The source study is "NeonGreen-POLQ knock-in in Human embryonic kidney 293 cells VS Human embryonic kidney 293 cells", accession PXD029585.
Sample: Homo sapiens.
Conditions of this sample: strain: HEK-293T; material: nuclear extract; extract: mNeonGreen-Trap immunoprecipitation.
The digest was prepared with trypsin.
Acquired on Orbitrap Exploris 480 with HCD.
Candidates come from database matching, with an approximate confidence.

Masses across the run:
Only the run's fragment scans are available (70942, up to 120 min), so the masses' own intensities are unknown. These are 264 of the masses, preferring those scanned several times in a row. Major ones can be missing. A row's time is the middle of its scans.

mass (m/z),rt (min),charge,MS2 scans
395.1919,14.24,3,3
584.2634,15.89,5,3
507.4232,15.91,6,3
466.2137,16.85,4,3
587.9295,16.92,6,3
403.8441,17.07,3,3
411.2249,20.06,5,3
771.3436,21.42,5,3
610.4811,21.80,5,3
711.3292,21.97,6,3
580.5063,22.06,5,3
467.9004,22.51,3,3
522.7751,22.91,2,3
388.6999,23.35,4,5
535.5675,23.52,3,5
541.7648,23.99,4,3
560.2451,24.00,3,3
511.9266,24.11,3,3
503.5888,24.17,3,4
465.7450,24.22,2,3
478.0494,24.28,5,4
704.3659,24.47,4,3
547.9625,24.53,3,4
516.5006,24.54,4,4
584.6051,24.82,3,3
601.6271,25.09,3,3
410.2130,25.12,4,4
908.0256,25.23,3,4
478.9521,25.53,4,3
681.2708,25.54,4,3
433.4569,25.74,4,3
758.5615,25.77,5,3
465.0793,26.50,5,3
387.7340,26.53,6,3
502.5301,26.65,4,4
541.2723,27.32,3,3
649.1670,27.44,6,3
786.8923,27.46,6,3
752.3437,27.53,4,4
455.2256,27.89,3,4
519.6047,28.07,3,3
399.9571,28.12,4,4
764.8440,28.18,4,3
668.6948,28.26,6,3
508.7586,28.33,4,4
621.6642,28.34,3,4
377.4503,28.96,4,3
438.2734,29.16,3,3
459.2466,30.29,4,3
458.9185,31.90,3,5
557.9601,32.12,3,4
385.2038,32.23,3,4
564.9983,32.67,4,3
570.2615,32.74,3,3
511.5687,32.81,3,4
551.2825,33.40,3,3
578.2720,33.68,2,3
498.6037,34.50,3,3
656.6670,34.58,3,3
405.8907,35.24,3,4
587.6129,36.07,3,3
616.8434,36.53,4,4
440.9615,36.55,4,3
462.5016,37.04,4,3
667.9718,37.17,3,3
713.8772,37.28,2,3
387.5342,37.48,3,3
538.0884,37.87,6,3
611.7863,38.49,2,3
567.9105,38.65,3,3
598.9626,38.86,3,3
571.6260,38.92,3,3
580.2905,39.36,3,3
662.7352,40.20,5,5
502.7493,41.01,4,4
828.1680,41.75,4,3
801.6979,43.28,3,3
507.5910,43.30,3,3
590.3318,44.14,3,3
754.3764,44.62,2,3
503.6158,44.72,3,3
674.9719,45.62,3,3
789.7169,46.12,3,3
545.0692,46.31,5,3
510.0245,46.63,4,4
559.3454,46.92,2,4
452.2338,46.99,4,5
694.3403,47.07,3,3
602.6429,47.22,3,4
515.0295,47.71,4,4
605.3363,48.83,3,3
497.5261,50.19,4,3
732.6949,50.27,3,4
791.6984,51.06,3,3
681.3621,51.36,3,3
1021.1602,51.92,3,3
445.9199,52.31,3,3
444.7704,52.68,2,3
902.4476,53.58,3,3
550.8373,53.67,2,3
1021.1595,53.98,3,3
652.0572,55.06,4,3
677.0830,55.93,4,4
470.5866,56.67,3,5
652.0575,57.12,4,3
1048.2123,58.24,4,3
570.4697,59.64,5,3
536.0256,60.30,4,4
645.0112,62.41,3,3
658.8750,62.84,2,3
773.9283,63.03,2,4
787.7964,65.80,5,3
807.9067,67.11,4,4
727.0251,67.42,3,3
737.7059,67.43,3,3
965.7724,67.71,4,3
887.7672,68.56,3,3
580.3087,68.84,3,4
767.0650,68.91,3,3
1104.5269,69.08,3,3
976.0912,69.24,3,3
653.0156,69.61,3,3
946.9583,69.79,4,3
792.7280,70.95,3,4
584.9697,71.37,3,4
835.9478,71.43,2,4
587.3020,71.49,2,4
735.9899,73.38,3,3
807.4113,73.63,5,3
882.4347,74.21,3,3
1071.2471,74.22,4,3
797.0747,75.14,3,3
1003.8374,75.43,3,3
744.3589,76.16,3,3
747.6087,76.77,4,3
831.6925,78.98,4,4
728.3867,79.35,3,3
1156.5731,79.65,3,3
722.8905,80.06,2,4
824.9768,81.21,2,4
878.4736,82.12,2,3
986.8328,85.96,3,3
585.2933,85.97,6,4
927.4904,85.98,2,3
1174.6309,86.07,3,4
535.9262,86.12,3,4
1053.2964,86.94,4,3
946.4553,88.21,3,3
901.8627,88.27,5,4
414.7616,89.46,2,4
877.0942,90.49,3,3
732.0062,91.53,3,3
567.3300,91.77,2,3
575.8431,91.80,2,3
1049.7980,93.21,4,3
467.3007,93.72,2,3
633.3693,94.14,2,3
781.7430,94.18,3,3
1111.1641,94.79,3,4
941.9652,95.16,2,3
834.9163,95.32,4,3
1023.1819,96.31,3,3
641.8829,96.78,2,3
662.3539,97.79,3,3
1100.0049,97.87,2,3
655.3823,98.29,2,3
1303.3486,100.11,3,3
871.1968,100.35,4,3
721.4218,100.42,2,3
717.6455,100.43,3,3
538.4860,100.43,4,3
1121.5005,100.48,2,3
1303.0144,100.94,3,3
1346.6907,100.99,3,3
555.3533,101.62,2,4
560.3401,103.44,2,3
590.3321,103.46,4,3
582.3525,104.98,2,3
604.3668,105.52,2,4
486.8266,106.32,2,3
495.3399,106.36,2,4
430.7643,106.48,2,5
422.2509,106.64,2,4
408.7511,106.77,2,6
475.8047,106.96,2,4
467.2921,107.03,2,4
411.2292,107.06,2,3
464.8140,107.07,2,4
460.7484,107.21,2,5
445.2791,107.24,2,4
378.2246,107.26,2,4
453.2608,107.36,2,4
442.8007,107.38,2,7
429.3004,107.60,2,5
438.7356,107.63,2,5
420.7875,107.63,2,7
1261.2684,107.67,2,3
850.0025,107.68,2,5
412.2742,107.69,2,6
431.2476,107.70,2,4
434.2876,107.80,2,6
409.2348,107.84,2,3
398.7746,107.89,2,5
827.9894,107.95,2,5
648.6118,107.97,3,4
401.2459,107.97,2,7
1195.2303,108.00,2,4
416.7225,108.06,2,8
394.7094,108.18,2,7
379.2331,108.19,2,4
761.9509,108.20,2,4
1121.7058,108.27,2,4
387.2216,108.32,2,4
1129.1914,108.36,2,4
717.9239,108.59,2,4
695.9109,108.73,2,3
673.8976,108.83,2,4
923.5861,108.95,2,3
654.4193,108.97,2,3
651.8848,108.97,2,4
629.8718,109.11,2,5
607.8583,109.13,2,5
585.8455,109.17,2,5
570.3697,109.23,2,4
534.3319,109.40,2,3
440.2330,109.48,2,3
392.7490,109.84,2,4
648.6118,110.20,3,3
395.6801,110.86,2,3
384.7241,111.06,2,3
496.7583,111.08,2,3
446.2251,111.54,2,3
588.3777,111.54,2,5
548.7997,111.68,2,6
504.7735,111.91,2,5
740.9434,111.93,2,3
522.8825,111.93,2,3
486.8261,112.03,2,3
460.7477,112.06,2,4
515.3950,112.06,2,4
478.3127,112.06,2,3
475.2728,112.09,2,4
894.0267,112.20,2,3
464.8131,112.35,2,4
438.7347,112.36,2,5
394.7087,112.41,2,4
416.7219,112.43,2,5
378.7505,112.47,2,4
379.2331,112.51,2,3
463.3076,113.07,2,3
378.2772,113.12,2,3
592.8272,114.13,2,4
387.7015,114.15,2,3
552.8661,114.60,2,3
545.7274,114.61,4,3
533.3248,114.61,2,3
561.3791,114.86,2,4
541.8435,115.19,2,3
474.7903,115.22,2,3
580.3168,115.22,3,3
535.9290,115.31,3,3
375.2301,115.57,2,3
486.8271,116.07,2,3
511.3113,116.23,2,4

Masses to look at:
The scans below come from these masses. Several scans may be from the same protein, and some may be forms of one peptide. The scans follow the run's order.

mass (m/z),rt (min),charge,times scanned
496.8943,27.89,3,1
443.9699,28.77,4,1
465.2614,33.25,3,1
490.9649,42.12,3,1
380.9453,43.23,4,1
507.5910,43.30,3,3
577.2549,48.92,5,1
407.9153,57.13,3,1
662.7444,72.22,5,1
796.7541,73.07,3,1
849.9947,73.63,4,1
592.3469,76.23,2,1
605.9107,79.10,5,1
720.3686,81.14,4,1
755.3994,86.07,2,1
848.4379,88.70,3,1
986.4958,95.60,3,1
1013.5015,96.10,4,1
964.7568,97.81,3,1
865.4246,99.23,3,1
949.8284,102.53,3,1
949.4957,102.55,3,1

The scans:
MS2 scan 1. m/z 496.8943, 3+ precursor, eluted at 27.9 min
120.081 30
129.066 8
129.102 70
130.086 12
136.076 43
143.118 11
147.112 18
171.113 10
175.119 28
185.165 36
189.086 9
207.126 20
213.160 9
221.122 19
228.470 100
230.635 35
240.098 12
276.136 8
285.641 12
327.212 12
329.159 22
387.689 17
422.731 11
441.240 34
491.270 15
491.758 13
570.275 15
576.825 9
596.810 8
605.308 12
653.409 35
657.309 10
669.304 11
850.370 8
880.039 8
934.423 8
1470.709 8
Peak annotations:
| m/z | ion |
|---|---|
| 147.112 | y1 +K |
| 669.304 | y5 |
| 441.240 | b3 +RFH |
| 221.122 | b3(2+) |
| 570.275 | b4 +E |
| 285.641 | b4(2+) |
| 657.309 | b5 +S |
| 329.159 | b5(2+) |
| 934.423 | b7 +YN |
| 129.102 | y1-H2O |
| 130.086 | y1-NH3 |
| 276.136 | y2-H2O |
| 605.308 | y5-CH4SO |
| 120.081 | imm(F) |
| 136.076 | imm(Y) |
Putative peptide: RFHESYNFNM[Oxidation]K
Confidence: high, 99%

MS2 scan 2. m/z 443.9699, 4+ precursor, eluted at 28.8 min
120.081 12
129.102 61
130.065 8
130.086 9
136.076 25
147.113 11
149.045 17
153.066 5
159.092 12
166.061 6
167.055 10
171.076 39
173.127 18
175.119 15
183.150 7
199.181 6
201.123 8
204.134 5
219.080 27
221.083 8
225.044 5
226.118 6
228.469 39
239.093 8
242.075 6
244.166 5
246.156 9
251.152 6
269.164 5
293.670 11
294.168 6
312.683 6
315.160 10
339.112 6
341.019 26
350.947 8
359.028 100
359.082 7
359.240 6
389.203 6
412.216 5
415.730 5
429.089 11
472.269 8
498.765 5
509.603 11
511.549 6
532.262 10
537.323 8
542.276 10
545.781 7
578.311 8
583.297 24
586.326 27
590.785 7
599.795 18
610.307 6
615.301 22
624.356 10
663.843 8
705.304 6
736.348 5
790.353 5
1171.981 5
Peak annotations:
| m/z | ion |
|---|---|
| 147.113 | y1 +K |
| 244.166 | y2 +P |
| 537.323 | y4 +HR |
| 269.164 | y4(2+) |
| 624.356 | y5 +S |
| 312.683 | y5(2+) |
| 498.765 | y9(2+) |
| 542.276 | y10(2+) +S |
| 599.795 | y11(2+) +D |
| 663.843 | y12(2+) +K |
| 509.603 | y14(3+) +SL |
| 129.102 | y1-H2O |
| 130.086 | y1-NH3 |
| 590.785 | y11-H2O(2+) |
| 219.080 | a2 |
Putative peptide: DMSLKDSGSDLSHRPK
Confidence: high, 99%

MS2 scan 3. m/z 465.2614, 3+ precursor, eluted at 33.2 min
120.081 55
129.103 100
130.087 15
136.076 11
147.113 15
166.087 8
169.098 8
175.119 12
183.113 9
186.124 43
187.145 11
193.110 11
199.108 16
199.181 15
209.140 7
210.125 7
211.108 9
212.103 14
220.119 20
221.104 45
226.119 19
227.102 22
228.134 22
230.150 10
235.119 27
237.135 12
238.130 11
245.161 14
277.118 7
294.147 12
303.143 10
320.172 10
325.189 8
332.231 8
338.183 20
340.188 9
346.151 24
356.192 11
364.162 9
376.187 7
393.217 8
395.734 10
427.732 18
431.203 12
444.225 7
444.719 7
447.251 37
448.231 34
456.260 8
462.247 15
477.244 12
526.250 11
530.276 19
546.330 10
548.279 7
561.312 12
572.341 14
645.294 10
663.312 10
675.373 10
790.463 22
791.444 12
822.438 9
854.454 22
Peak annotations:
| m/z | ion |
|---|---|
| 147.113 | y1 +K |
| 332.231 | y3 +GK |
| 447.251 | y4 +D |
| 546.330 | y5 +V |
| 675.373 | y6 +E |
| 338.183 | y6(2+) |
| 822.438 | y7 +F |
| 561.312 | y10(2+) +ISV |
| 186.124 | b2 +KG |
| 237.135 | b5(2+) +SIS |
| 572.341 | b6 +V |
| 129.103 | y1-H2O |
| 130.087 | y1-NH3 |
| 169.098 | b2-NH3 |
| 228.134 | b5-H2O(2+) |
| 245.161 | a3 |
| 376.187 | int. VFE |
| 120.081 | imm(F) |
Putative peptide: KGSISVFEVDGKK
Confidence: high, 99%
Probably mixed in: HPELADKNVPNLHVM[Oxidation]K (4+), giving b2 235.119, y2 294.147, b3 364.162, y3 393.217, b4 477.244, y4 530.276, b6 663.312, y7 854.454

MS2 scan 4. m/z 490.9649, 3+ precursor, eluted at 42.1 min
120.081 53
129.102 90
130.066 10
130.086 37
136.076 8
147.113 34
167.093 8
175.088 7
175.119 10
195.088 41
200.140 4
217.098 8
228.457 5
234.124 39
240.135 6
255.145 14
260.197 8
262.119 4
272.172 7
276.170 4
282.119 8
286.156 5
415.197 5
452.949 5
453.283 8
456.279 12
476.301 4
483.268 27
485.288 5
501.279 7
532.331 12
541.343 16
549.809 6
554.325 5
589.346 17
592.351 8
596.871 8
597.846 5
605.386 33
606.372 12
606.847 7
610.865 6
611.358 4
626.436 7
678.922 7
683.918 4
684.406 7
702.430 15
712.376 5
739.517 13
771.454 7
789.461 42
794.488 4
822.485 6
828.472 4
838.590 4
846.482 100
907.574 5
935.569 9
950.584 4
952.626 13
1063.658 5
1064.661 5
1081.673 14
Peak annotations:
| m/z | ion |
|---|---|
| 147.113 | y1 +K |
| 260.197 | y2 +L |
| 626.436 | y5 +RPI |
| 739.517 | y6 +I |
| 838.590 | y7 +V |
| 952.626 | y8 +N |
| 1081.673 | y9 +E |
| 541.343 | y9(2+) |
| 605.386 | y10(2+) +K |
| 678.922 | y11(2+) +F |
| 452.949 | y11(3+) |
| 262.119 | b2 +NF |
| 501.279 | b8(2+) |
| 549.809 | b9(2+) +P |
| 129.102 | y1-H2O |
| 130.086 | y1-NH3 |
| 1063.658 | y9-H2O |
| 1064.661 | y9-NH3 |
| 532.331 | y9-H2O(2+) |
| 596.871 | y10-NH3(2+) |
| 234.124 | a2 |
| 485.288 | parent-NH3(3+) |
| 120.081 | imm(F) |
| 453.283 | y11(3+) iso1 |
Putative peptide: NFKENVIRPILK
Confidence: high, 99%

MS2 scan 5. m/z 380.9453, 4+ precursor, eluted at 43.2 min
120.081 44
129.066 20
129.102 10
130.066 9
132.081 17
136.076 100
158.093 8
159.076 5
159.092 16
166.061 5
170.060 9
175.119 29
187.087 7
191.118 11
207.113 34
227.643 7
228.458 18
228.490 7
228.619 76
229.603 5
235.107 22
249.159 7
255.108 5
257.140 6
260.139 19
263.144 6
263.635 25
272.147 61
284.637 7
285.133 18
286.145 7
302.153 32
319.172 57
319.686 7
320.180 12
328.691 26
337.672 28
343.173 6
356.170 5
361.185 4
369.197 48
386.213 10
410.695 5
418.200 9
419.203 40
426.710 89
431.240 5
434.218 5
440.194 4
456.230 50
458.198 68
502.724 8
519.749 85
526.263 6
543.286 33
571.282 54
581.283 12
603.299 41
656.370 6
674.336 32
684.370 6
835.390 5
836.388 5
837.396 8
Peak annotations:
| m/z | ion |
|---|---|
| 175.119 | y1 +R |
| 319.172 | y3 +GS |
| 456.230 | y4 +H |
| 228.619 | y4(2+) |
| 603.299 | y5 +F |
| 302.153 | y5(2+) |
| 674.336 | y6 +A |
| 337.672 | y6(2+) |
| 837.396 | y7 +Y |
| 419.203 | y7(2+) |
| 343.173 | b3 +GER |
| 458.198 | b4 +D |
| 229.603 | b4(2+) |
| 571.282 | b5 +L |
| 286.145 | b5(2+) |
| 684.370 | b6 +I |
| 158.093 | y1-NH3 |
| 581.283 | y10-NH3(2+) |
| 159.076 | a2 |
| 543.286 | a5 |
| 656.370 | a6 |
| 207.113 | int. YA-CO |
| 235.107 | int. YA |
| 257.140 | int. FH-CO |
| 285.133 | int. FH |
| 356.170 | int. AFH |
| 120.081 | imm(F) |
| 136.076 | imm(Y) |
Putative peptide: GERDLIYAFHGSR
Confidence: high, 99%

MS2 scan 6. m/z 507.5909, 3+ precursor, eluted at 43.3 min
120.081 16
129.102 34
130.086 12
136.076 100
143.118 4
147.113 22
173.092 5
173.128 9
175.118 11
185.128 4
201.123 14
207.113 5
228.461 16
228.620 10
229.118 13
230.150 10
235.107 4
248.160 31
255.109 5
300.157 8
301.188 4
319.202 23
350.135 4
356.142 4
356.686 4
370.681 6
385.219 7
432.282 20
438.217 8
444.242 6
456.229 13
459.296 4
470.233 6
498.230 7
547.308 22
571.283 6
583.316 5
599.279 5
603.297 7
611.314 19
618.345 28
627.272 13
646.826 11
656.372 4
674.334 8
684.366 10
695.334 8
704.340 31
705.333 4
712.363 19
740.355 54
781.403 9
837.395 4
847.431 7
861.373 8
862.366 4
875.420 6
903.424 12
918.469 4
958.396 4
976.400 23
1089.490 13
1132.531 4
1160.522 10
Same neutral mass as scan 5, in a different charge state and at about the same time. The peaks in common include that scan's b5, b6, y1, y4, y4(2+), y5, y6 and y7.
Peak annotations:
| m/z | ion |
|---|---|
| 175.118 | y1 +R |
| 456.229 | y4 +HGS |
| 228.620 | y4(2+) |
| 603.297 | y5 +F |
| 674.334 | y6 +A |
| 837.395 | y7 +Y |
| 571.283 | b5 |
| 684.366 | b6 +I |
| 847.431 | b7 +Y |
| 918.469 | b8 +A |
| 438.217 | y4-H2O |
| 656.372 | a6 |
| 385.219 | int. RDL |
| 120.081 | imm(F) |
| 136.076 | imm(Y) |
Putative peptide: GERDLIYAFHGSR
Confidence: high, 99%

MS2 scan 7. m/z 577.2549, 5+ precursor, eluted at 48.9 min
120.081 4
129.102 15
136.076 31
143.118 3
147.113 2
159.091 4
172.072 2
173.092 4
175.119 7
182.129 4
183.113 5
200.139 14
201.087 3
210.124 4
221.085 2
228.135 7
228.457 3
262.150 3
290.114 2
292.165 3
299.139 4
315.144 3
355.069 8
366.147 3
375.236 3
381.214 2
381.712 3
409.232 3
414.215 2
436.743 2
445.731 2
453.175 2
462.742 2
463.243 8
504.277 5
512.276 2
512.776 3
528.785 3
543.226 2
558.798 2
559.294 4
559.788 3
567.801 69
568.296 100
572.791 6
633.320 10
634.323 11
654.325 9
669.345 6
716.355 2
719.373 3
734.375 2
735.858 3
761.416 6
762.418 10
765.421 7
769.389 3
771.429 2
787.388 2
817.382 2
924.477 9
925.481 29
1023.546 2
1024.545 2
Peak annotations:
| m/z | ion |
|---|---|
| 175.119 | y1 +R |
| 409.232 | y3 +PH |
| 765.421 | y6 +PMK |
| 572.791 | y10(2+) |
| 654.325 | y11(2+) +Y |
| 735.858 | y12(2+) +Y |
| 817.382 | y13(2+) +Y |
| 366.147 | b3 +VCY |
| 136.076 | imm(Y) |
Putative peptide: VCYYYDGDVGNYYYGQGHPMKPHR
Confidence: fairly high, 90%

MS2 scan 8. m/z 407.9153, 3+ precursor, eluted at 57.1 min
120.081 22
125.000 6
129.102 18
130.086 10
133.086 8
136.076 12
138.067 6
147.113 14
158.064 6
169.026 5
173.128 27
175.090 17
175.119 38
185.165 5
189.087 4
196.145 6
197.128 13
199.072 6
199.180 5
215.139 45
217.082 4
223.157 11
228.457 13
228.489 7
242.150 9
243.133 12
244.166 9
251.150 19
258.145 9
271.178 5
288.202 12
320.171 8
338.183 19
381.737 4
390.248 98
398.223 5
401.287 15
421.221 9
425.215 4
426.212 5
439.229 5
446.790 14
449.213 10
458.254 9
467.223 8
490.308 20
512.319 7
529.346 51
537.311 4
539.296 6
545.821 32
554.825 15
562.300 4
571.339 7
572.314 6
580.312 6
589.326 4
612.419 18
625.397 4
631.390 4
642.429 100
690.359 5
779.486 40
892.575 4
Peak annotations:
| m/z | ion |
|---|---|
| 175.119 | y1 +R |
| 288.202 | y2 +I |
| 401.287 | y3 +L |
| 529.346 | y4 +Q |
| 642.429 | y5 +L |
| 779.486 | y6 +H |
| 390.248 | y6(2+) |
| 892.575 | y7 +L |
| 446.790 | y7(2+) |
| 490.308 | y8(2+) +S |
| 554.825 | y9(2+) +E |
| 243.133 | b2 +LE |
| 580.312 | b5 +SLH |
| 271.178 | y2-NH3 |
| 512.319 | y4-NH3 |
| 625.397 | y5-NH3 |
| 381.737 | y6-NH3(2+) |
| 545.821 | y9-H2O(2+) |
| 562.300 | b5-H2O |
| 215.139 | a2 |
| 189.087 | int. ES-CO |
| 199.072 | int. ES-H2O |
| 217.082 | int. ES |
| 223.157 | int. LH-CO |
| 242.150 | int. LQ |
| 251.150 | int. LH |
| 320.171 | int. SLH-H2O |
| 338.183 | int. SLH |
| 467.223 | int. ESLH |
Putative peptide: LESLHLQLIR
Confidence: high, 99%

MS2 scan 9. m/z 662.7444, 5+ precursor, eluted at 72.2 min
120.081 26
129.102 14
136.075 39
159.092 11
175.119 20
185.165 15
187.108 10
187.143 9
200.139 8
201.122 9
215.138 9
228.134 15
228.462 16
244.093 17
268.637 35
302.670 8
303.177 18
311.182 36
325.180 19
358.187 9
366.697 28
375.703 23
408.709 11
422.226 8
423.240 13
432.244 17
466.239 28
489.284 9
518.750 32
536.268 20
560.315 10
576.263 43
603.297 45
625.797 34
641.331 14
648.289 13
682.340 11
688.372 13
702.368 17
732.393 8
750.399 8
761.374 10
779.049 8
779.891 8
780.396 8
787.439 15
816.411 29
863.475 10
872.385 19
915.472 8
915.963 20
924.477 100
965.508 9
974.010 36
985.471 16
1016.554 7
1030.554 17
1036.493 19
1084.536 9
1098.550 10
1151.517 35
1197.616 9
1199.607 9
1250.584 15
Peak annotations:
| m/z | ion |
|---|---|
| 175.119 | y1 +R |
| 303.177 | y3 +GA |
| 466.239 | y4 +Y |
| 603.297 | y5 +H |
| 702.368 | y6 +V |
| 816.411 | y7 +N |
| 408.709 | y7(2+) |
| 1036.493 | y9 +GY |
| 518.750 | y9(2+) |
| 1151.517 | y10 +D |
| 576.263 | y10(2+) |
| 1250.584 | y11 +V |
| 625.797 | y11(2+) |
| 682.340 | y12(2+) +L |
| 422.226 | b3 +QRH |
| 536.268 | b4 +N |
| 268.637 | b4(2+) |
| 325.180 | b5(2+) +I |
| 750.399 | b6 +T |
| 375.703 | b6(2+) |
| 863.475 | b7 +L |
| 432.244 | b7(2+) |
| 924.477 | b15(2+) |
| 974.010 | b16(2+) +V |
| 1030.554 | b17(2+) +L |
| 732.393 | b6-H2O |
| 366.697 | b6-H2O(2+) |
| 423.240 | b7-H2O(2+) |
| 915.472 | b15-H2O(2+) |
| 915.963 | b15-NH3(2+) |
| 187.143 | int. IT-CO |
| 200.139 | int. NI-CO |
| 215.138 | int. IT |
| 228.134 | int. NI |
| 136.075 | imm(Y) |
| 159.092 | imm(W) |
Putative peptide: QRHNITLLWDREVADVLVDGYNVHYGAR
Confidence: high, 98%

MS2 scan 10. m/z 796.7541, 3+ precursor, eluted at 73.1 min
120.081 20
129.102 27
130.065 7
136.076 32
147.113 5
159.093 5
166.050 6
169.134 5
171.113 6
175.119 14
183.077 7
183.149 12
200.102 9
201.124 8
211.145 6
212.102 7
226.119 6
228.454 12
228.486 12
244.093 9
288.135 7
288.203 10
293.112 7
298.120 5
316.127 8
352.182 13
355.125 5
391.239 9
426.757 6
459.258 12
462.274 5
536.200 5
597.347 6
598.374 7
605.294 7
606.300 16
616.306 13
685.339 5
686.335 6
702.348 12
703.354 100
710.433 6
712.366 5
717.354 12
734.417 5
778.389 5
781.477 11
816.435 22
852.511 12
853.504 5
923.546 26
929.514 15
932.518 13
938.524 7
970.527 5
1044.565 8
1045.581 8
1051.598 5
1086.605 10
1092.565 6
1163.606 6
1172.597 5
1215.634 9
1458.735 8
Peak annotations:
| m/z | ion |
|---|---|
| 175.119 | y1 +R |
| 288.203 | y2 +L |
| 606.300 | y6 |
| 703.354 | y7 +P |
| 352.182 | y7(2+) |
| 816.435 | y8 +L |
| 929.514 | y9 +L |
| 1044.565 | y10 +D |
| 1172.597 | y11 +Q |
| 597.347 | b5 |
| 710.433 | b6 +L |
| 781.477 | b7 +A |
| 391.239 | b7(2+) |
| 852.511 | b8 +A |
| 426.757 | b8(2+) |
| 923.546 | b9 +A |
| 462.274 | b9(2+) |
| 1086.605 | b10 +Y |
| 1215.634 | b11 +E |
| 1458.735 | b13 +QD |
| 685.339 | y7-H2O |
| 686.335 | y7-NH3 |
| 120.081 | b2-NH3(2+) |
| 183.149 | int. LP-CO |
| 211.145 | int. LP |
| 212.102 | int. PGG |
| 244.093 | int. QD |
| 293.112 | int. YE |
| 536.200 | int. YEQD |
| 136.076 | imm(Y) |
Putative peptide: RVVNQLAAAYEQDLLPGGCTLR isolated at M+1
Confidence: high, 99%

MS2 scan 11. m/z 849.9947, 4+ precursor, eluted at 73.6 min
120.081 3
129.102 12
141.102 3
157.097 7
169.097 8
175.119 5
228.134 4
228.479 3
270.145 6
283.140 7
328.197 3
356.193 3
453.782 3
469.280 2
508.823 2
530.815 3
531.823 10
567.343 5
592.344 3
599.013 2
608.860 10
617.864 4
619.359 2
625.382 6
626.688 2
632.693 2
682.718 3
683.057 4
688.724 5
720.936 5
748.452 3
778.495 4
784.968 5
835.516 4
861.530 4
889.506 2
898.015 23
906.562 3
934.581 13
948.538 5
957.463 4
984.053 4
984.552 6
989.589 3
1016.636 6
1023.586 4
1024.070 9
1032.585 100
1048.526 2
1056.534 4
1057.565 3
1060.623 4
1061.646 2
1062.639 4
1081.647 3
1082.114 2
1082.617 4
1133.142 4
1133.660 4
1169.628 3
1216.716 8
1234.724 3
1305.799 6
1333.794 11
Peak annotations:
| m/z | ion |
|---|---|
| 175.119 | y1 +R |
| 619.359 | y5 |
| 1016.636 | y8 +LKR |
| 508.823 | y8(2+) |
| 720.936 | y12(2+) |
| 784.968 | y13(2+) +Q |
| 898.015 | y15(2+) +PE |
| 599.013 | y15(3+) |
| 948.538 | y16(2+) +T |
| 632.693 | y16(3+) |
| 984.053 | y17(2+) +A |
| 1032.585 | y18(2+) +P |
| 688.724 | y18(3+) |
| 1082.114 | y19(2+) +V |
| 157.097 | b2 +GV |
| 228.134 | b3 +A |
| 356.193 | b5 +GA |
| 469.280 | b6 +L |
| 625.382 | b7 +R |
| 835.516 | b9 +PL |
| 934.581 | b10 +V |
| 1062.639 | b11 +Q |
| 531.823 | b11(2+) |
| 567.343 | b12(2+) +A |
| 1234.724 | b13 +T |
| 617.864 | b13(2+) |
| 1333.794 | b14 +V |
| 889.506 | y15-NH3(2+) |
| 1023.586 | y18-H2O(2+) |
| 1024.070 | y18-NH3(2+) |
| 1216.716 | b13-H2O |
| 608.860 | b13-H2O(2+) |
| 129.102 | a2 |
| 328.197 | a5 |
| 1305.799 | a14 |
| 141.102 | int. PA-CO |
| 169.097 | int. PA |
| 270.145 | int. PAT |
| 120.081 | imm(F) |
| 984.552 | y17(2+) iso1 |
| 1082.617 | y19(2+) iso1 |
Putative peptide: GVAGALRPLVQATVPATPEQPVLDLKRPFLSR
Confidence: high, 99%

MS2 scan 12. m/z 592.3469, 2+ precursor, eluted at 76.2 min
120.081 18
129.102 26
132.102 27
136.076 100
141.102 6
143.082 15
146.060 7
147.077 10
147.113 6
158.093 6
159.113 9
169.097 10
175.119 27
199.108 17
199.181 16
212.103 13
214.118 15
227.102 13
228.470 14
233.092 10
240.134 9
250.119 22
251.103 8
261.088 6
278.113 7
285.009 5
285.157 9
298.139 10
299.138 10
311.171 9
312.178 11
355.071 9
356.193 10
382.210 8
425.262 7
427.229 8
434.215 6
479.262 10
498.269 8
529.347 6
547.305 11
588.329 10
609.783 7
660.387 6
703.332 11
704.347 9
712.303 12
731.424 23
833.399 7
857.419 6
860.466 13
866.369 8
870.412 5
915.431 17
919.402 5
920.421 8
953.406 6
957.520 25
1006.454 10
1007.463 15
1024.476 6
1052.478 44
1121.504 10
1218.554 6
Peak annotations:
| m/z | ion |
|---|---|
| 175.119 | y1 +R |
| 434.215 | y4 +AGM |
| 547.305 | y5 +L |
| 660.387 | y6 +L |
| 731.424 | y7 +A |
| 860.466 | y8 +E |
| 957.520 | y9 +P |
| 479.262 | y9(2+) |
| 158.093 | y1-NH3 |
| 199.181 | a2 |
Putative peptide: LIPEALLAGMR
Confidence: high, 99%

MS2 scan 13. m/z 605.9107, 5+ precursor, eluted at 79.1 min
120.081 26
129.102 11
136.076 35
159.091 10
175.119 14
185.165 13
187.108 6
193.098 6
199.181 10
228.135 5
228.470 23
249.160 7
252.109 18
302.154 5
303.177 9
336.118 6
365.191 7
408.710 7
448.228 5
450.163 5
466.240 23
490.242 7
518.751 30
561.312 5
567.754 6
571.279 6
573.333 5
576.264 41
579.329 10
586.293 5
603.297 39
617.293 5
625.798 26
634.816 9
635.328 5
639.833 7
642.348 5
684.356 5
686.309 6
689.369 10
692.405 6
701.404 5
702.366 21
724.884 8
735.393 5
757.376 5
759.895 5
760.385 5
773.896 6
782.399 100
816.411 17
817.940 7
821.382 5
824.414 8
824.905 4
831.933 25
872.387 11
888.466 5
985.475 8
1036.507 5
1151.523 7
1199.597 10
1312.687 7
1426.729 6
Relative to scan 9, this peptide measures about 284.17 Da lighter. Recurring here: scan 9's y6, y7, y7(2+), y9, y9(2+), y10, y10(2+) and y11(2+). Shifted by that mass, divided by the ion's charge: that scan's b6 to 466.240 (b4 here), b15(2+) to 782.399 (b13(2+) here), b16(2+) to 831.933 (b14(2+) here), b17(2+) to 888.466 (b15(2+) here).
Peak annotations:
| m/z | ion |
|---|---|
| 175.119 | y1 +R |
| 303.177 | y3 +GA |
| 603.297 | y5 +HY |
| 302.154 | y5(2+) |
| 702.366 | y6 +V |
| 816.411 | y7 +N |
| 408.710 | y7(2+) |
| 490.242 | y8(2+) +Y |
| 1036.507 | y9 +G |
| 518.751 | y9(2+) |
| 1151.523 | y10 +D |
| 576.264 | y10(2+) |
| 625.798 | y11(2+) +V |
| 824.905 | y15(2+) |
| 252.109 | b2 +HN |
| 365.191 | b3 +I |
| 466.240 | b4 +T |
| 579.329 | b5 +L |
| 692.405 | b6 +L |
| 639.833 | b10(2+) |
| 689.369 | b11(2+) +V |
| 724.884 | b12(2+) +A |
| 782.399 | b13(2+) +D |
| 831.933 | b14(2+) +V |
| 888.466 | b15(2+) +L |
| 567.754 | y10-NH3(2+) |
| 617.293 | y11-NH3(2+) |
| 448.228 | b4-H2O |
| 561.312 | b5-H2O |
| 228.135 | int. NI |
| 336.118 | int. DGY |
| 450.163 | int. DGYN |
| 136.076 | imm(Y) |
| 159.091 | imm(W) |
Putative peptide: HNITLLWDREVADVLVDGYNVHYGAR
Confidence: high, 99%

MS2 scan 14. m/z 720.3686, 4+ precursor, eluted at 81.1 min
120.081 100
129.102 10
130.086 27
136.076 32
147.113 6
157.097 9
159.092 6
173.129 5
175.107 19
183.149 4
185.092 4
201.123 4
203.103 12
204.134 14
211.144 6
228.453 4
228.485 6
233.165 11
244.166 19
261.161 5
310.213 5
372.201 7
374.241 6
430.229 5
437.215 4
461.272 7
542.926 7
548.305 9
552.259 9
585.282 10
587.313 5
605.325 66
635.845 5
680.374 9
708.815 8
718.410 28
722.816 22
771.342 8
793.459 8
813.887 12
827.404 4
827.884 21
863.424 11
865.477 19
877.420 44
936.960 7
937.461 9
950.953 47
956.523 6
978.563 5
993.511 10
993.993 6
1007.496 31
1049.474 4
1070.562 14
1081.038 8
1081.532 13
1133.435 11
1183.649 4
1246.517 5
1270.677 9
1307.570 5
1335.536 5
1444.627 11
Peak annotations:
| m/z | ion |
|---|---|
| 147.113 | y1 +K |
| 204.134 | y2 +G |
| 374.241 | y4 +GI |
| 461.272 | y5 +S |
| 548.305 | y6 +S |
| 605.325 | y7 +G |
| 718.410 | y8 +L |
| 865.477 | y9 +F |
| 978.563 | y10 +L |
| 1049.474 | b8 |
| 1307.570 | b10 +EE |
| 1444.627 | b11 +H |
| 722.816 | b11(2+) |
| 771.342 | b12(2+) +P |
| 827.884 | b13(2+) +L |
| 552.259 | b13(3+) |
| 877.420 | b14(2+) +V |
| 585.282 | b14(3+) |
| 950.953 | b15(2+) +F |
| 1007.496 | b16(2+) +L |
| 1081.038 | b17(2+) +F |
| 129.102 | y1-H2O |
| 130.086 | y1-NH3 |
| 587.313 | y7-H2O |
| 183.149 | int. PL-CO |
| 211.144 | int. PL |
| 233.165 | int. FL-CO |
| 261.161 | int. FL |
| 310.213 | int. PLV |
| 120.081 | imm(F) |
| 136.076 | imm(Y) |
| 159.092 | imm(W) |
| 1081.532 | b17(2+) iso1 |
Putative peptide: RKENGWYDEEHPLVFLFLGSSGIGK
Confidence: high, 99%
Probably mixed in: TTFAWHTEDMDLYSINYLHLGEPK (4+), giving b2 203.103, y2 244.166, y4 430.229, y6 680.374, y7 793.459, y8 956.523, y9 1070.562, y10 1183.649, y11 1270.677, b11 1335.536

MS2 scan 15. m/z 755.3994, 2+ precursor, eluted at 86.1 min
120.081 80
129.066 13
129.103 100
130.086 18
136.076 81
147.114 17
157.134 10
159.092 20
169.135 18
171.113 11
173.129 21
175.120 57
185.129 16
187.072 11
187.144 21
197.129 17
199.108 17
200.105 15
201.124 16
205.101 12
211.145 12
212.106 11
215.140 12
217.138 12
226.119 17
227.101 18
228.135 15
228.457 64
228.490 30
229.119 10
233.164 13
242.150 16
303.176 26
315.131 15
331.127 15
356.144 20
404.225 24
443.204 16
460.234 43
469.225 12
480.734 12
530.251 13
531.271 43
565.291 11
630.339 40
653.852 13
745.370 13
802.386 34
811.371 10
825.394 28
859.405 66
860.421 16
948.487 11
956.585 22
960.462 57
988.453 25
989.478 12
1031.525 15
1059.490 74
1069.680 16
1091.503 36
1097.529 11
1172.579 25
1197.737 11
Peak annotations: -
Putative peptide: no confident match

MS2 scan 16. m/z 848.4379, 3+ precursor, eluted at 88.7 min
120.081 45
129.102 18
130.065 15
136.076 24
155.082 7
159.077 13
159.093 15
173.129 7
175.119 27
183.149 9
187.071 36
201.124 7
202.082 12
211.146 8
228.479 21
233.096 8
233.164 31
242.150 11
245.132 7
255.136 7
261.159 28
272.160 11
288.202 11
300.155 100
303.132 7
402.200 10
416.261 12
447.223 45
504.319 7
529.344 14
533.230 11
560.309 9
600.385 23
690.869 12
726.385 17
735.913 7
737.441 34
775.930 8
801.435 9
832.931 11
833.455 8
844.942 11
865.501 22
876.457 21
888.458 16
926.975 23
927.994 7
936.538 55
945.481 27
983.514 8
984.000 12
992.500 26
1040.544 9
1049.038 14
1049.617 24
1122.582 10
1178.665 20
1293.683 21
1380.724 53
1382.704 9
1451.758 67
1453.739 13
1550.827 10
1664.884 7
Peak annotations:
| m/z | ion |
|---|---|
| 175.119 | y1 +R |
| 288.202 | y2 +L |
| 416.261 | y3 +Q |
| 529.344 | y4 +L |
| 600.385 | y5 +A |
| 737.441 | y6 +H |
| 865.501 | y7 +Q |
| 936.538 | y8 +A |
| 1049.617 | y9 +I |
| 1178.665 | y10 +E |
| 1293.683 | y11 +D |
| 1380.724 | y12 +S |
| 690.869 | y12(2+) |
| 1451.758 | y13 +A |
| 726.385 | y13(2+) |
| 1550.827 | y14 +V |
| 1664.884 | y15 +N |
| 832.931 | y15(2+) |
| 876.457 | y16(2+) +S |
| 926.975 | y17(2+) +T |
| 992.500 | y18(2+) +M |
| 1049.038 | y19(2+) +I |
| 1122.582 | y20(2+) +F |
| 187.071 | b2 +DA |
| 300.155 | b3 +I |
| 447.223 | b4 +F |
| 560.309 | b5 +I |
| 984.000 | y18-NH3(2+) |
| 159.077 | a2 |
| 272.160 | a3 |
| 202.082 | int. SN |
| 233.096 | int. MT |
| 233.164 | int. IF-CO |
| 242.150 | int. LQ |
| 245.132 | int. IM |
| 261.159 | int. IF |
| 303.132 | int. TSN |
| 402.200 | int. TSNV |
| 120.081 | imm(F) |
Putative peptide: DAIFIMTSNVASDEIAQHALQLR
Confidence: high, 99%

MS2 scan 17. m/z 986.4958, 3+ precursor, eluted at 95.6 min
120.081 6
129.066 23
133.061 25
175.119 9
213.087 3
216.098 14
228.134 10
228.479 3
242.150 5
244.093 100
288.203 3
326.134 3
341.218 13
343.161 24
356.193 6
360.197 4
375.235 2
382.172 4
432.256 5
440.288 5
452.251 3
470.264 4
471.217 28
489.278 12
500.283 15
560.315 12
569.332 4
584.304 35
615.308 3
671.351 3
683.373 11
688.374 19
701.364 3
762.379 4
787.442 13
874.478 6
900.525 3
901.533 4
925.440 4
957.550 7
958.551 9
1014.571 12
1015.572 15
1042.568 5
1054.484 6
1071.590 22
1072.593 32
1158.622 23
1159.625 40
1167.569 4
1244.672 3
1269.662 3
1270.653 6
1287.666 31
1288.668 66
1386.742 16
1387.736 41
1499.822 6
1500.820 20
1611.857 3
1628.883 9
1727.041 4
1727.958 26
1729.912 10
Peak annotations:
| m/z | ion |
|---|---|
| 500.283 | y5 |
| 615.308 | y6 +D |
| 762.379 | y7 +F |
| 925.440 | y8 +Y |
| 1054.484 | y9 +E |
| 1167.569 | y10 +I |
| 874.478 | b9 |
| 1042.568 | b11 +PA |
| 701.364 | b14(2+) +PDF |
| 1014.571 | a11 |
| 120.081 | imm(F) |
Putative peptide: LTGAPHTPVPAPDFLFEIEYFDPANAK
Confidence: fairly high, 90%

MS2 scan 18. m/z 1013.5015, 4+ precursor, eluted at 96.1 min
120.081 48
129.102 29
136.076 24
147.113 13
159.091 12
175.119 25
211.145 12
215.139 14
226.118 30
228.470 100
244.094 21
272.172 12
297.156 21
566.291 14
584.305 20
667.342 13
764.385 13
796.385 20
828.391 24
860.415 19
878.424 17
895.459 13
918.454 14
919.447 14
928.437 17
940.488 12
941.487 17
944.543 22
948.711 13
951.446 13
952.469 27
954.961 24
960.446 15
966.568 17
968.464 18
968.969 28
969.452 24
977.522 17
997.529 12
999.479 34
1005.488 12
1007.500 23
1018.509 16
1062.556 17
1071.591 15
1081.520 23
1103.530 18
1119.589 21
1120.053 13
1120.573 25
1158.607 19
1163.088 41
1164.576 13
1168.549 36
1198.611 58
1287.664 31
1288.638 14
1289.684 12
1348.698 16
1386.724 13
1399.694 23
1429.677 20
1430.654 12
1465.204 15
Peak annotations:
| m/z | ion |
|---|---|
| 175.119 | y1 +R |
| 997.529 | y17(2+) |
| 1119.589 | y19(2+) +DE |
| 1163.088 | y20(2+) +S |
| 1198.611 | y21(2+) +A |
| 1399.694 | y25(2+) |
| 1465.204 | y26(2+) +M |
| 215.139 | b2 +TI |
| 860.415 | b8 |
| 1007.500 | b9 +F |
| 1120.573 | b10 +I |
| 1103.530 | b10-NH3 |
| 120.081 | imm(F) |
Putative peptide: TIDCKDAIFIMTSN[Deamidated]VASDEIAQHALQLRQEALEMSR isolated at M+2
Confidence: medium, 65%
Alternatives: TIDCKDAIFIMTSNVASDEIAQHALQLRQ[Deamidated]EALEMSR isolated at M+2 (very low, 5%); TIDCKDAIFIMTSNVASDEIAQHALQ[Deamidated]LRQEALEMSR isolated at M+2 (very low, 5%); TIDCKDAIFIMTSNVASDEIAQ[Deamidated]HALQLRQEALEMSR isolated at M+2 (very low, 5%)

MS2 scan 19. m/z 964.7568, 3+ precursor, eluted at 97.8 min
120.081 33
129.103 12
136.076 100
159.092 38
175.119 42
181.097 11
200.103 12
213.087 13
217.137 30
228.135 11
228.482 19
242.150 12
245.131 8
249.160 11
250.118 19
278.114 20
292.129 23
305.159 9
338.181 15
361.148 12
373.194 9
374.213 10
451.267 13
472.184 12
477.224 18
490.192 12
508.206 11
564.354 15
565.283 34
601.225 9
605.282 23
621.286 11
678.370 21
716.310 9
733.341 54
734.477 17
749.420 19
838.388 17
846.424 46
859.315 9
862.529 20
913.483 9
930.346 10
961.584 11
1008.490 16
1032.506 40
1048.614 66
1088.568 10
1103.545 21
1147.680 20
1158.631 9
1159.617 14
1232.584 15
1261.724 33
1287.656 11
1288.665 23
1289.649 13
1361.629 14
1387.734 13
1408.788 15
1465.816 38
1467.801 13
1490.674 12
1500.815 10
Peak annotations:
| m/z | ion |
|---|---|
| 175.119 | y1 +R |
| 374.213 | y3 +AQ |
| 477.224 | y4 +C |
| 605.282 | y5 +Q |
| 733.341 | y6 +Q |
| 846.424 | y7 +L |
| 1032.506 | y8 +W |
| 1103.545 | y9 +A |
| 1232.584 | y10 +E |
| 1361.629 | y11 +E |
| 1490.674 | y12 +E |
| 278.114 | b2 +NY |
| 508.206 | b4 +TE |
| 621.286 | b5 +I |
| 716.310 | y6-NH3 |
| 361.148 | b3-H2O |
| 490.192 | b4-H2O |
| 250.118 | a2 |
| 200.103 | int. AQ |
| 213.087 | int. PD |
| 242.150 | int. LQ |
| 245.131 | int. FP |
| 472.184 | int. PDMQ |
| 601.225 | int. PDMQE |
| 120.081 | imm(F) |
| 136.076 | imm(Y) |
| 159.092 | imm(W) |
Putative peptide: NYTEIYFPDMQEEEAWLQQCAQR
Confidence: high, 99%
Probably mixed in: GLYQGFNVSVQGIIIYR (2+), giving y2 338.181, y3 451.267, y4 564.354, y8 961.584, y9 1048.614, y10 1147.680, y11 1261.724, y12 1408.788, y13 1465.816

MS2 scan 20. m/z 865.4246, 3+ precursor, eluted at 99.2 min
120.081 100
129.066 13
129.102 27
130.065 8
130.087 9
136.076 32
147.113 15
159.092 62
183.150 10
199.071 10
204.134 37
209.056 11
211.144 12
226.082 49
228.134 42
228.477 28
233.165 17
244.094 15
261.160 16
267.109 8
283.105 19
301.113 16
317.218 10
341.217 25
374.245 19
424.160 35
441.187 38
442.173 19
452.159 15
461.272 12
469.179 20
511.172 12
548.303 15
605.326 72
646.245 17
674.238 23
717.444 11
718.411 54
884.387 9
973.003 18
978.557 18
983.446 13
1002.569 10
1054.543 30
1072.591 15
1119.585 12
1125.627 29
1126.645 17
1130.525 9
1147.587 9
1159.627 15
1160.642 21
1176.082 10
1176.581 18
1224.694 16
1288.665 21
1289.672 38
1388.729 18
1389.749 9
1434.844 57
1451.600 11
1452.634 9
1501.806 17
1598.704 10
Compared with scan 14, the neutral mass is about 284.19 Da lighter. Shared peaks include that scan's y1, y2, y4, y5, y6, y7, y8 and y10.
Peak annotations:
| m/z | ion |
|---|---|
| 147.113 | y1 +K |
| 204.134 | y2 +G |
| 317.218 | y3 +I |
| 374.245 | y4 +G |
| 461.272 | y5 +S |
| 548.303 | y6 +S |
| 605.326 | y7 +G |
| 718.411 | y8 +L |
| 978.557 | y10 +LF |
| 1125.627 | y11 +F |
| 1224.694 | y12 +V |
| 1434.844 | y14 +PL |
| 973.003 | y18(2+) |
| 1054.543 | y19(2+) +Y |
| 1147.587 | y20(2+) +W |
| 1176.082 | y21(2+) +G |
| 244.094 | b2 +EN |
| 301.113 | b3 +G |
| 129.102 | y1-H2O |
| 130.087 | y1-NH3 |
| 226.082 | b2-H2O |
| 283.105 | b3-H2O |
| 469.179 | b4-H2O |
| 1451.600 | b12-H2O |
| 1452.634 | b12-NH3 |
| 1598.704 | b13-H2O |
| 1130.525 | b20-H2O(2+) |
| 183.150 | int. PL-CO |
| 211.144 | int. PL |
| 228.134 | int. GIG |
| 233.165 | int. FL-CO |
| 261.160 | int. FL |
| 267.109 | int. EH |
| 120.081 | imm(F) |
| 136.076 | imm(Y) |
| 159.092 | imm(W) |
| 1176.581 | y21(2+) iso1 |
Putative peptide: ENGWYDEEHPLVFLFLGSSGIGK
Confidence: high, 99%

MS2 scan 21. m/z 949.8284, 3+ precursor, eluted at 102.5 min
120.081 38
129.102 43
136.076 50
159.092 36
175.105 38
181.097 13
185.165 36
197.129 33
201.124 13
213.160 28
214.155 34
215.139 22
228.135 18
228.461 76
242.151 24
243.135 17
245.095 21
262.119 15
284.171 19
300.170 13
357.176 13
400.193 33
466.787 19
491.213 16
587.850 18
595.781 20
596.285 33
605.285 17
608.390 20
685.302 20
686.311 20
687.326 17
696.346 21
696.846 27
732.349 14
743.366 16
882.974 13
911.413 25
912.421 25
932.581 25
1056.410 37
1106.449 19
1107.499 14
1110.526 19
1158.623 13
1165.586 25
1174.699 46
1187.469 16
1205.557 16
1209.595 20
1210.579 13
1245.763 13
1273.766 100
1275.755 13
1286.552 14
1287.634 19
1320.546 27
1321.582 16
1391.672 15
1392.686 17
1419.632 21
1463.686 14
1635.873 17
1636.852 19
Peak annotations:
| m/z | ion |
|---|---|
| 175.105 | y2 +VG |
| 608.390 | b6 |
| 932.581 | b9 +PLN |
| 466.787 | b9(2+) |
| 1174.699 | b11 +LE |
| 587.850 | b11(2+) |
| 1273.766 | b12 +V |
| 357.176 | int. NLE |
| 491.213 | int. PTYE |
| 120.081 | imm(F) |
| 136.076 | imm(Y) |
Putative peptide: IRLGPAPLNLEVPTYEFTSDDMVIVG isolated at M+1
Confidence: low, 60%

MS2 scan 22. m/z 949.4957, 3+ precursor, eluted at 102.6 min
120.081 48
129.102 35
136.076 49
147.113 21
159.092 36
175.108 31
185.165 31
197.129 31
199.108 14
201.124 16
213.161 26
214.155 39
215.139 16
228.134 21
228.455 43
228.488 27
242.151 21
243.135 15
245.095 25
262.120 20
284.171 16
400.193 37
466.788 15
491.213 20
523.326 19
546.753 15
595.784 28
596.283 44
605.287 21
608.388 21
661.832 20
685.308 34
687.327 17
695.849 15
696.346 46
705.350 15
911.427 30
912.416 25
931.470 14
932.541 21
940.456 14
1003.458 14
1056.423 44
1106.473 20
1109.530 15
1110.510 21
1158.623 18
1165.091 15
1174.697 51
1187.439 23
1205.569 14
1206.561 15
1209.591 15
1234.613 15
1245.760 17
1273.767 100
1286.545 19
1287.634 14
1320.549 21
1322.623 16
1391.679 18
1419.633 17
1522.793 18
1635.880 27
Peak annotations:
| m/z | ion |
|---|---|
| 175.108 | y2 +VG |
| 608.388 | b6 |
| 466.788 | b9(2+) +PLN |
| 523.326 | b10(2+) +L |
| 1174.697 | b11 +E |
| 1273.767 | b12 +V |
| 1165.091 | b21(2+) |
| 491.213 | int. PTYE |
| 120.081 | imm(F) |
| 136.076 | imm(Y) |
Putative peptide: IRLGPAPLNLEVPTYEFTSDDMVIVG
Confidence: fairly high, 90%

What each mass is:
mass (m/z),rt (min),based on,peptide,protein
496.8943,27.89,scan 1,RFHESYNFNM[Oxidation]K,KAT7
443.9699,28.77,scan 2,DMSLKDSGSDLSHRPK,KAT7
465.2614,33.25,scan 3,KGSISVFEVDGKK,KAT7
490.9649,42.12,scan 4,NFKENVIRPILK,CLPB
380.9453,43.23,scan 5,GERDLIYAFHGSR,PARP16
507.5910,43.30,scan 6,GERDLIYAFHGSR,PARP16
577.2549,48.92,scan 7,VCYYYDGDVGNYYYGQGHPMKPHR,HDAC1
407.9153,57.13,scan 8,LESLHLQLIR,BEND3
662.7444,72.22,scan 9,QRHNITLLWDREVADVLVDGYNVHYGAR,CLPB
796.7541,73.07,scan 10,RVVNQLAAAYEQDLLPGGCTLR isolated at M+1,CLPB
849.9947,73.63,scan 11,GVAGALRPLVQATVPATPEQPVLDLKRPFLSR,UQCRFS1 (or a close relative)
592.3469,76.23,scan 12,LIPEALLAGMR,BEND3
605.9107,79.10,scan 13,HNITLLWDREVADVLVDGYNVHYGAR,CLPB
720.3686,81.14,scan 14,RKENGWYDEEHPLVFLFLGSSGIGK,CLPB
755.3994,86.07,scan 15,no label,-
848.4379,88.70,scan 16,DAIFIMTSNVASDEIAQHALQLR,CLPB
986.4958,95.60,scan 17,LTGAPHTPVPAPDFLFEIEYFDPANAK,PARP16
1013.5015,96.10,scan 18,TIDCKDAIFIMTSN[Deamidated]VASDEIAQHALQLRQEALEMSR isolated at M+2 (uncertain),CLPB
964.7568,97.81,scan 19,NYTEIYFPDMQEEEAWLQQCAQR,BEND3
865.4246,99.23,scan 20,ENGWYDEEHPLVFLFLGSSGIGK,CLPB
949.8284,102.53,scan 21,IRLGPAPLNLEVPTYEFTSDDMVIVG isolated at M+1 (uncertain),"UQCRFS1, if the peptide is right"
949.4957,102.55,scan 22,IRLGPAPLNLEVPTYEFTSDDMVIVG,UQCRFS1

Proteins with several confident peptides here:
- Scans 1, 2 and 3: 3 peptides of Histone acetyltransferase KAT7 (KAT7, O95251). These scans cover residues 156-171, 174-184 and 401-413 of its 611 residues.
- Scans 4, 9, 10, 13, 14, 16, 18 and 20: 8 peptides of Mitochondrial disaggregase (CLPB, Q9H078). These scans cover residues 363-387, 483-518, 539-550, 593-620 and 629-650 of its 707 residues.
- Scans 5, 6 and 17: 2 peptides of Protein mono-ADP-ribosyltransferase PARP16 (PARP16, Q8N5Y8). These scans cover residues 111-137 and 143-155 of its 322 residues.
- Scans 8, 12 and 19: 3 peptides of BEN domain-containing protein 3 (BEND3, Q5T5X7). These scans cover residues 77-87, 299-308 and 453-475 of its 828 residues.
- Scans 11 and 22: 2 peptides of Cytochrome b-c1 complex subunit Rieske, mitochondrial (UQCRFS1, P47985). These scans cover residues 21-52 and 249-274 of its 274 residues. 1 of the peptides could also come from a close relative. Scan 21 may belong here too.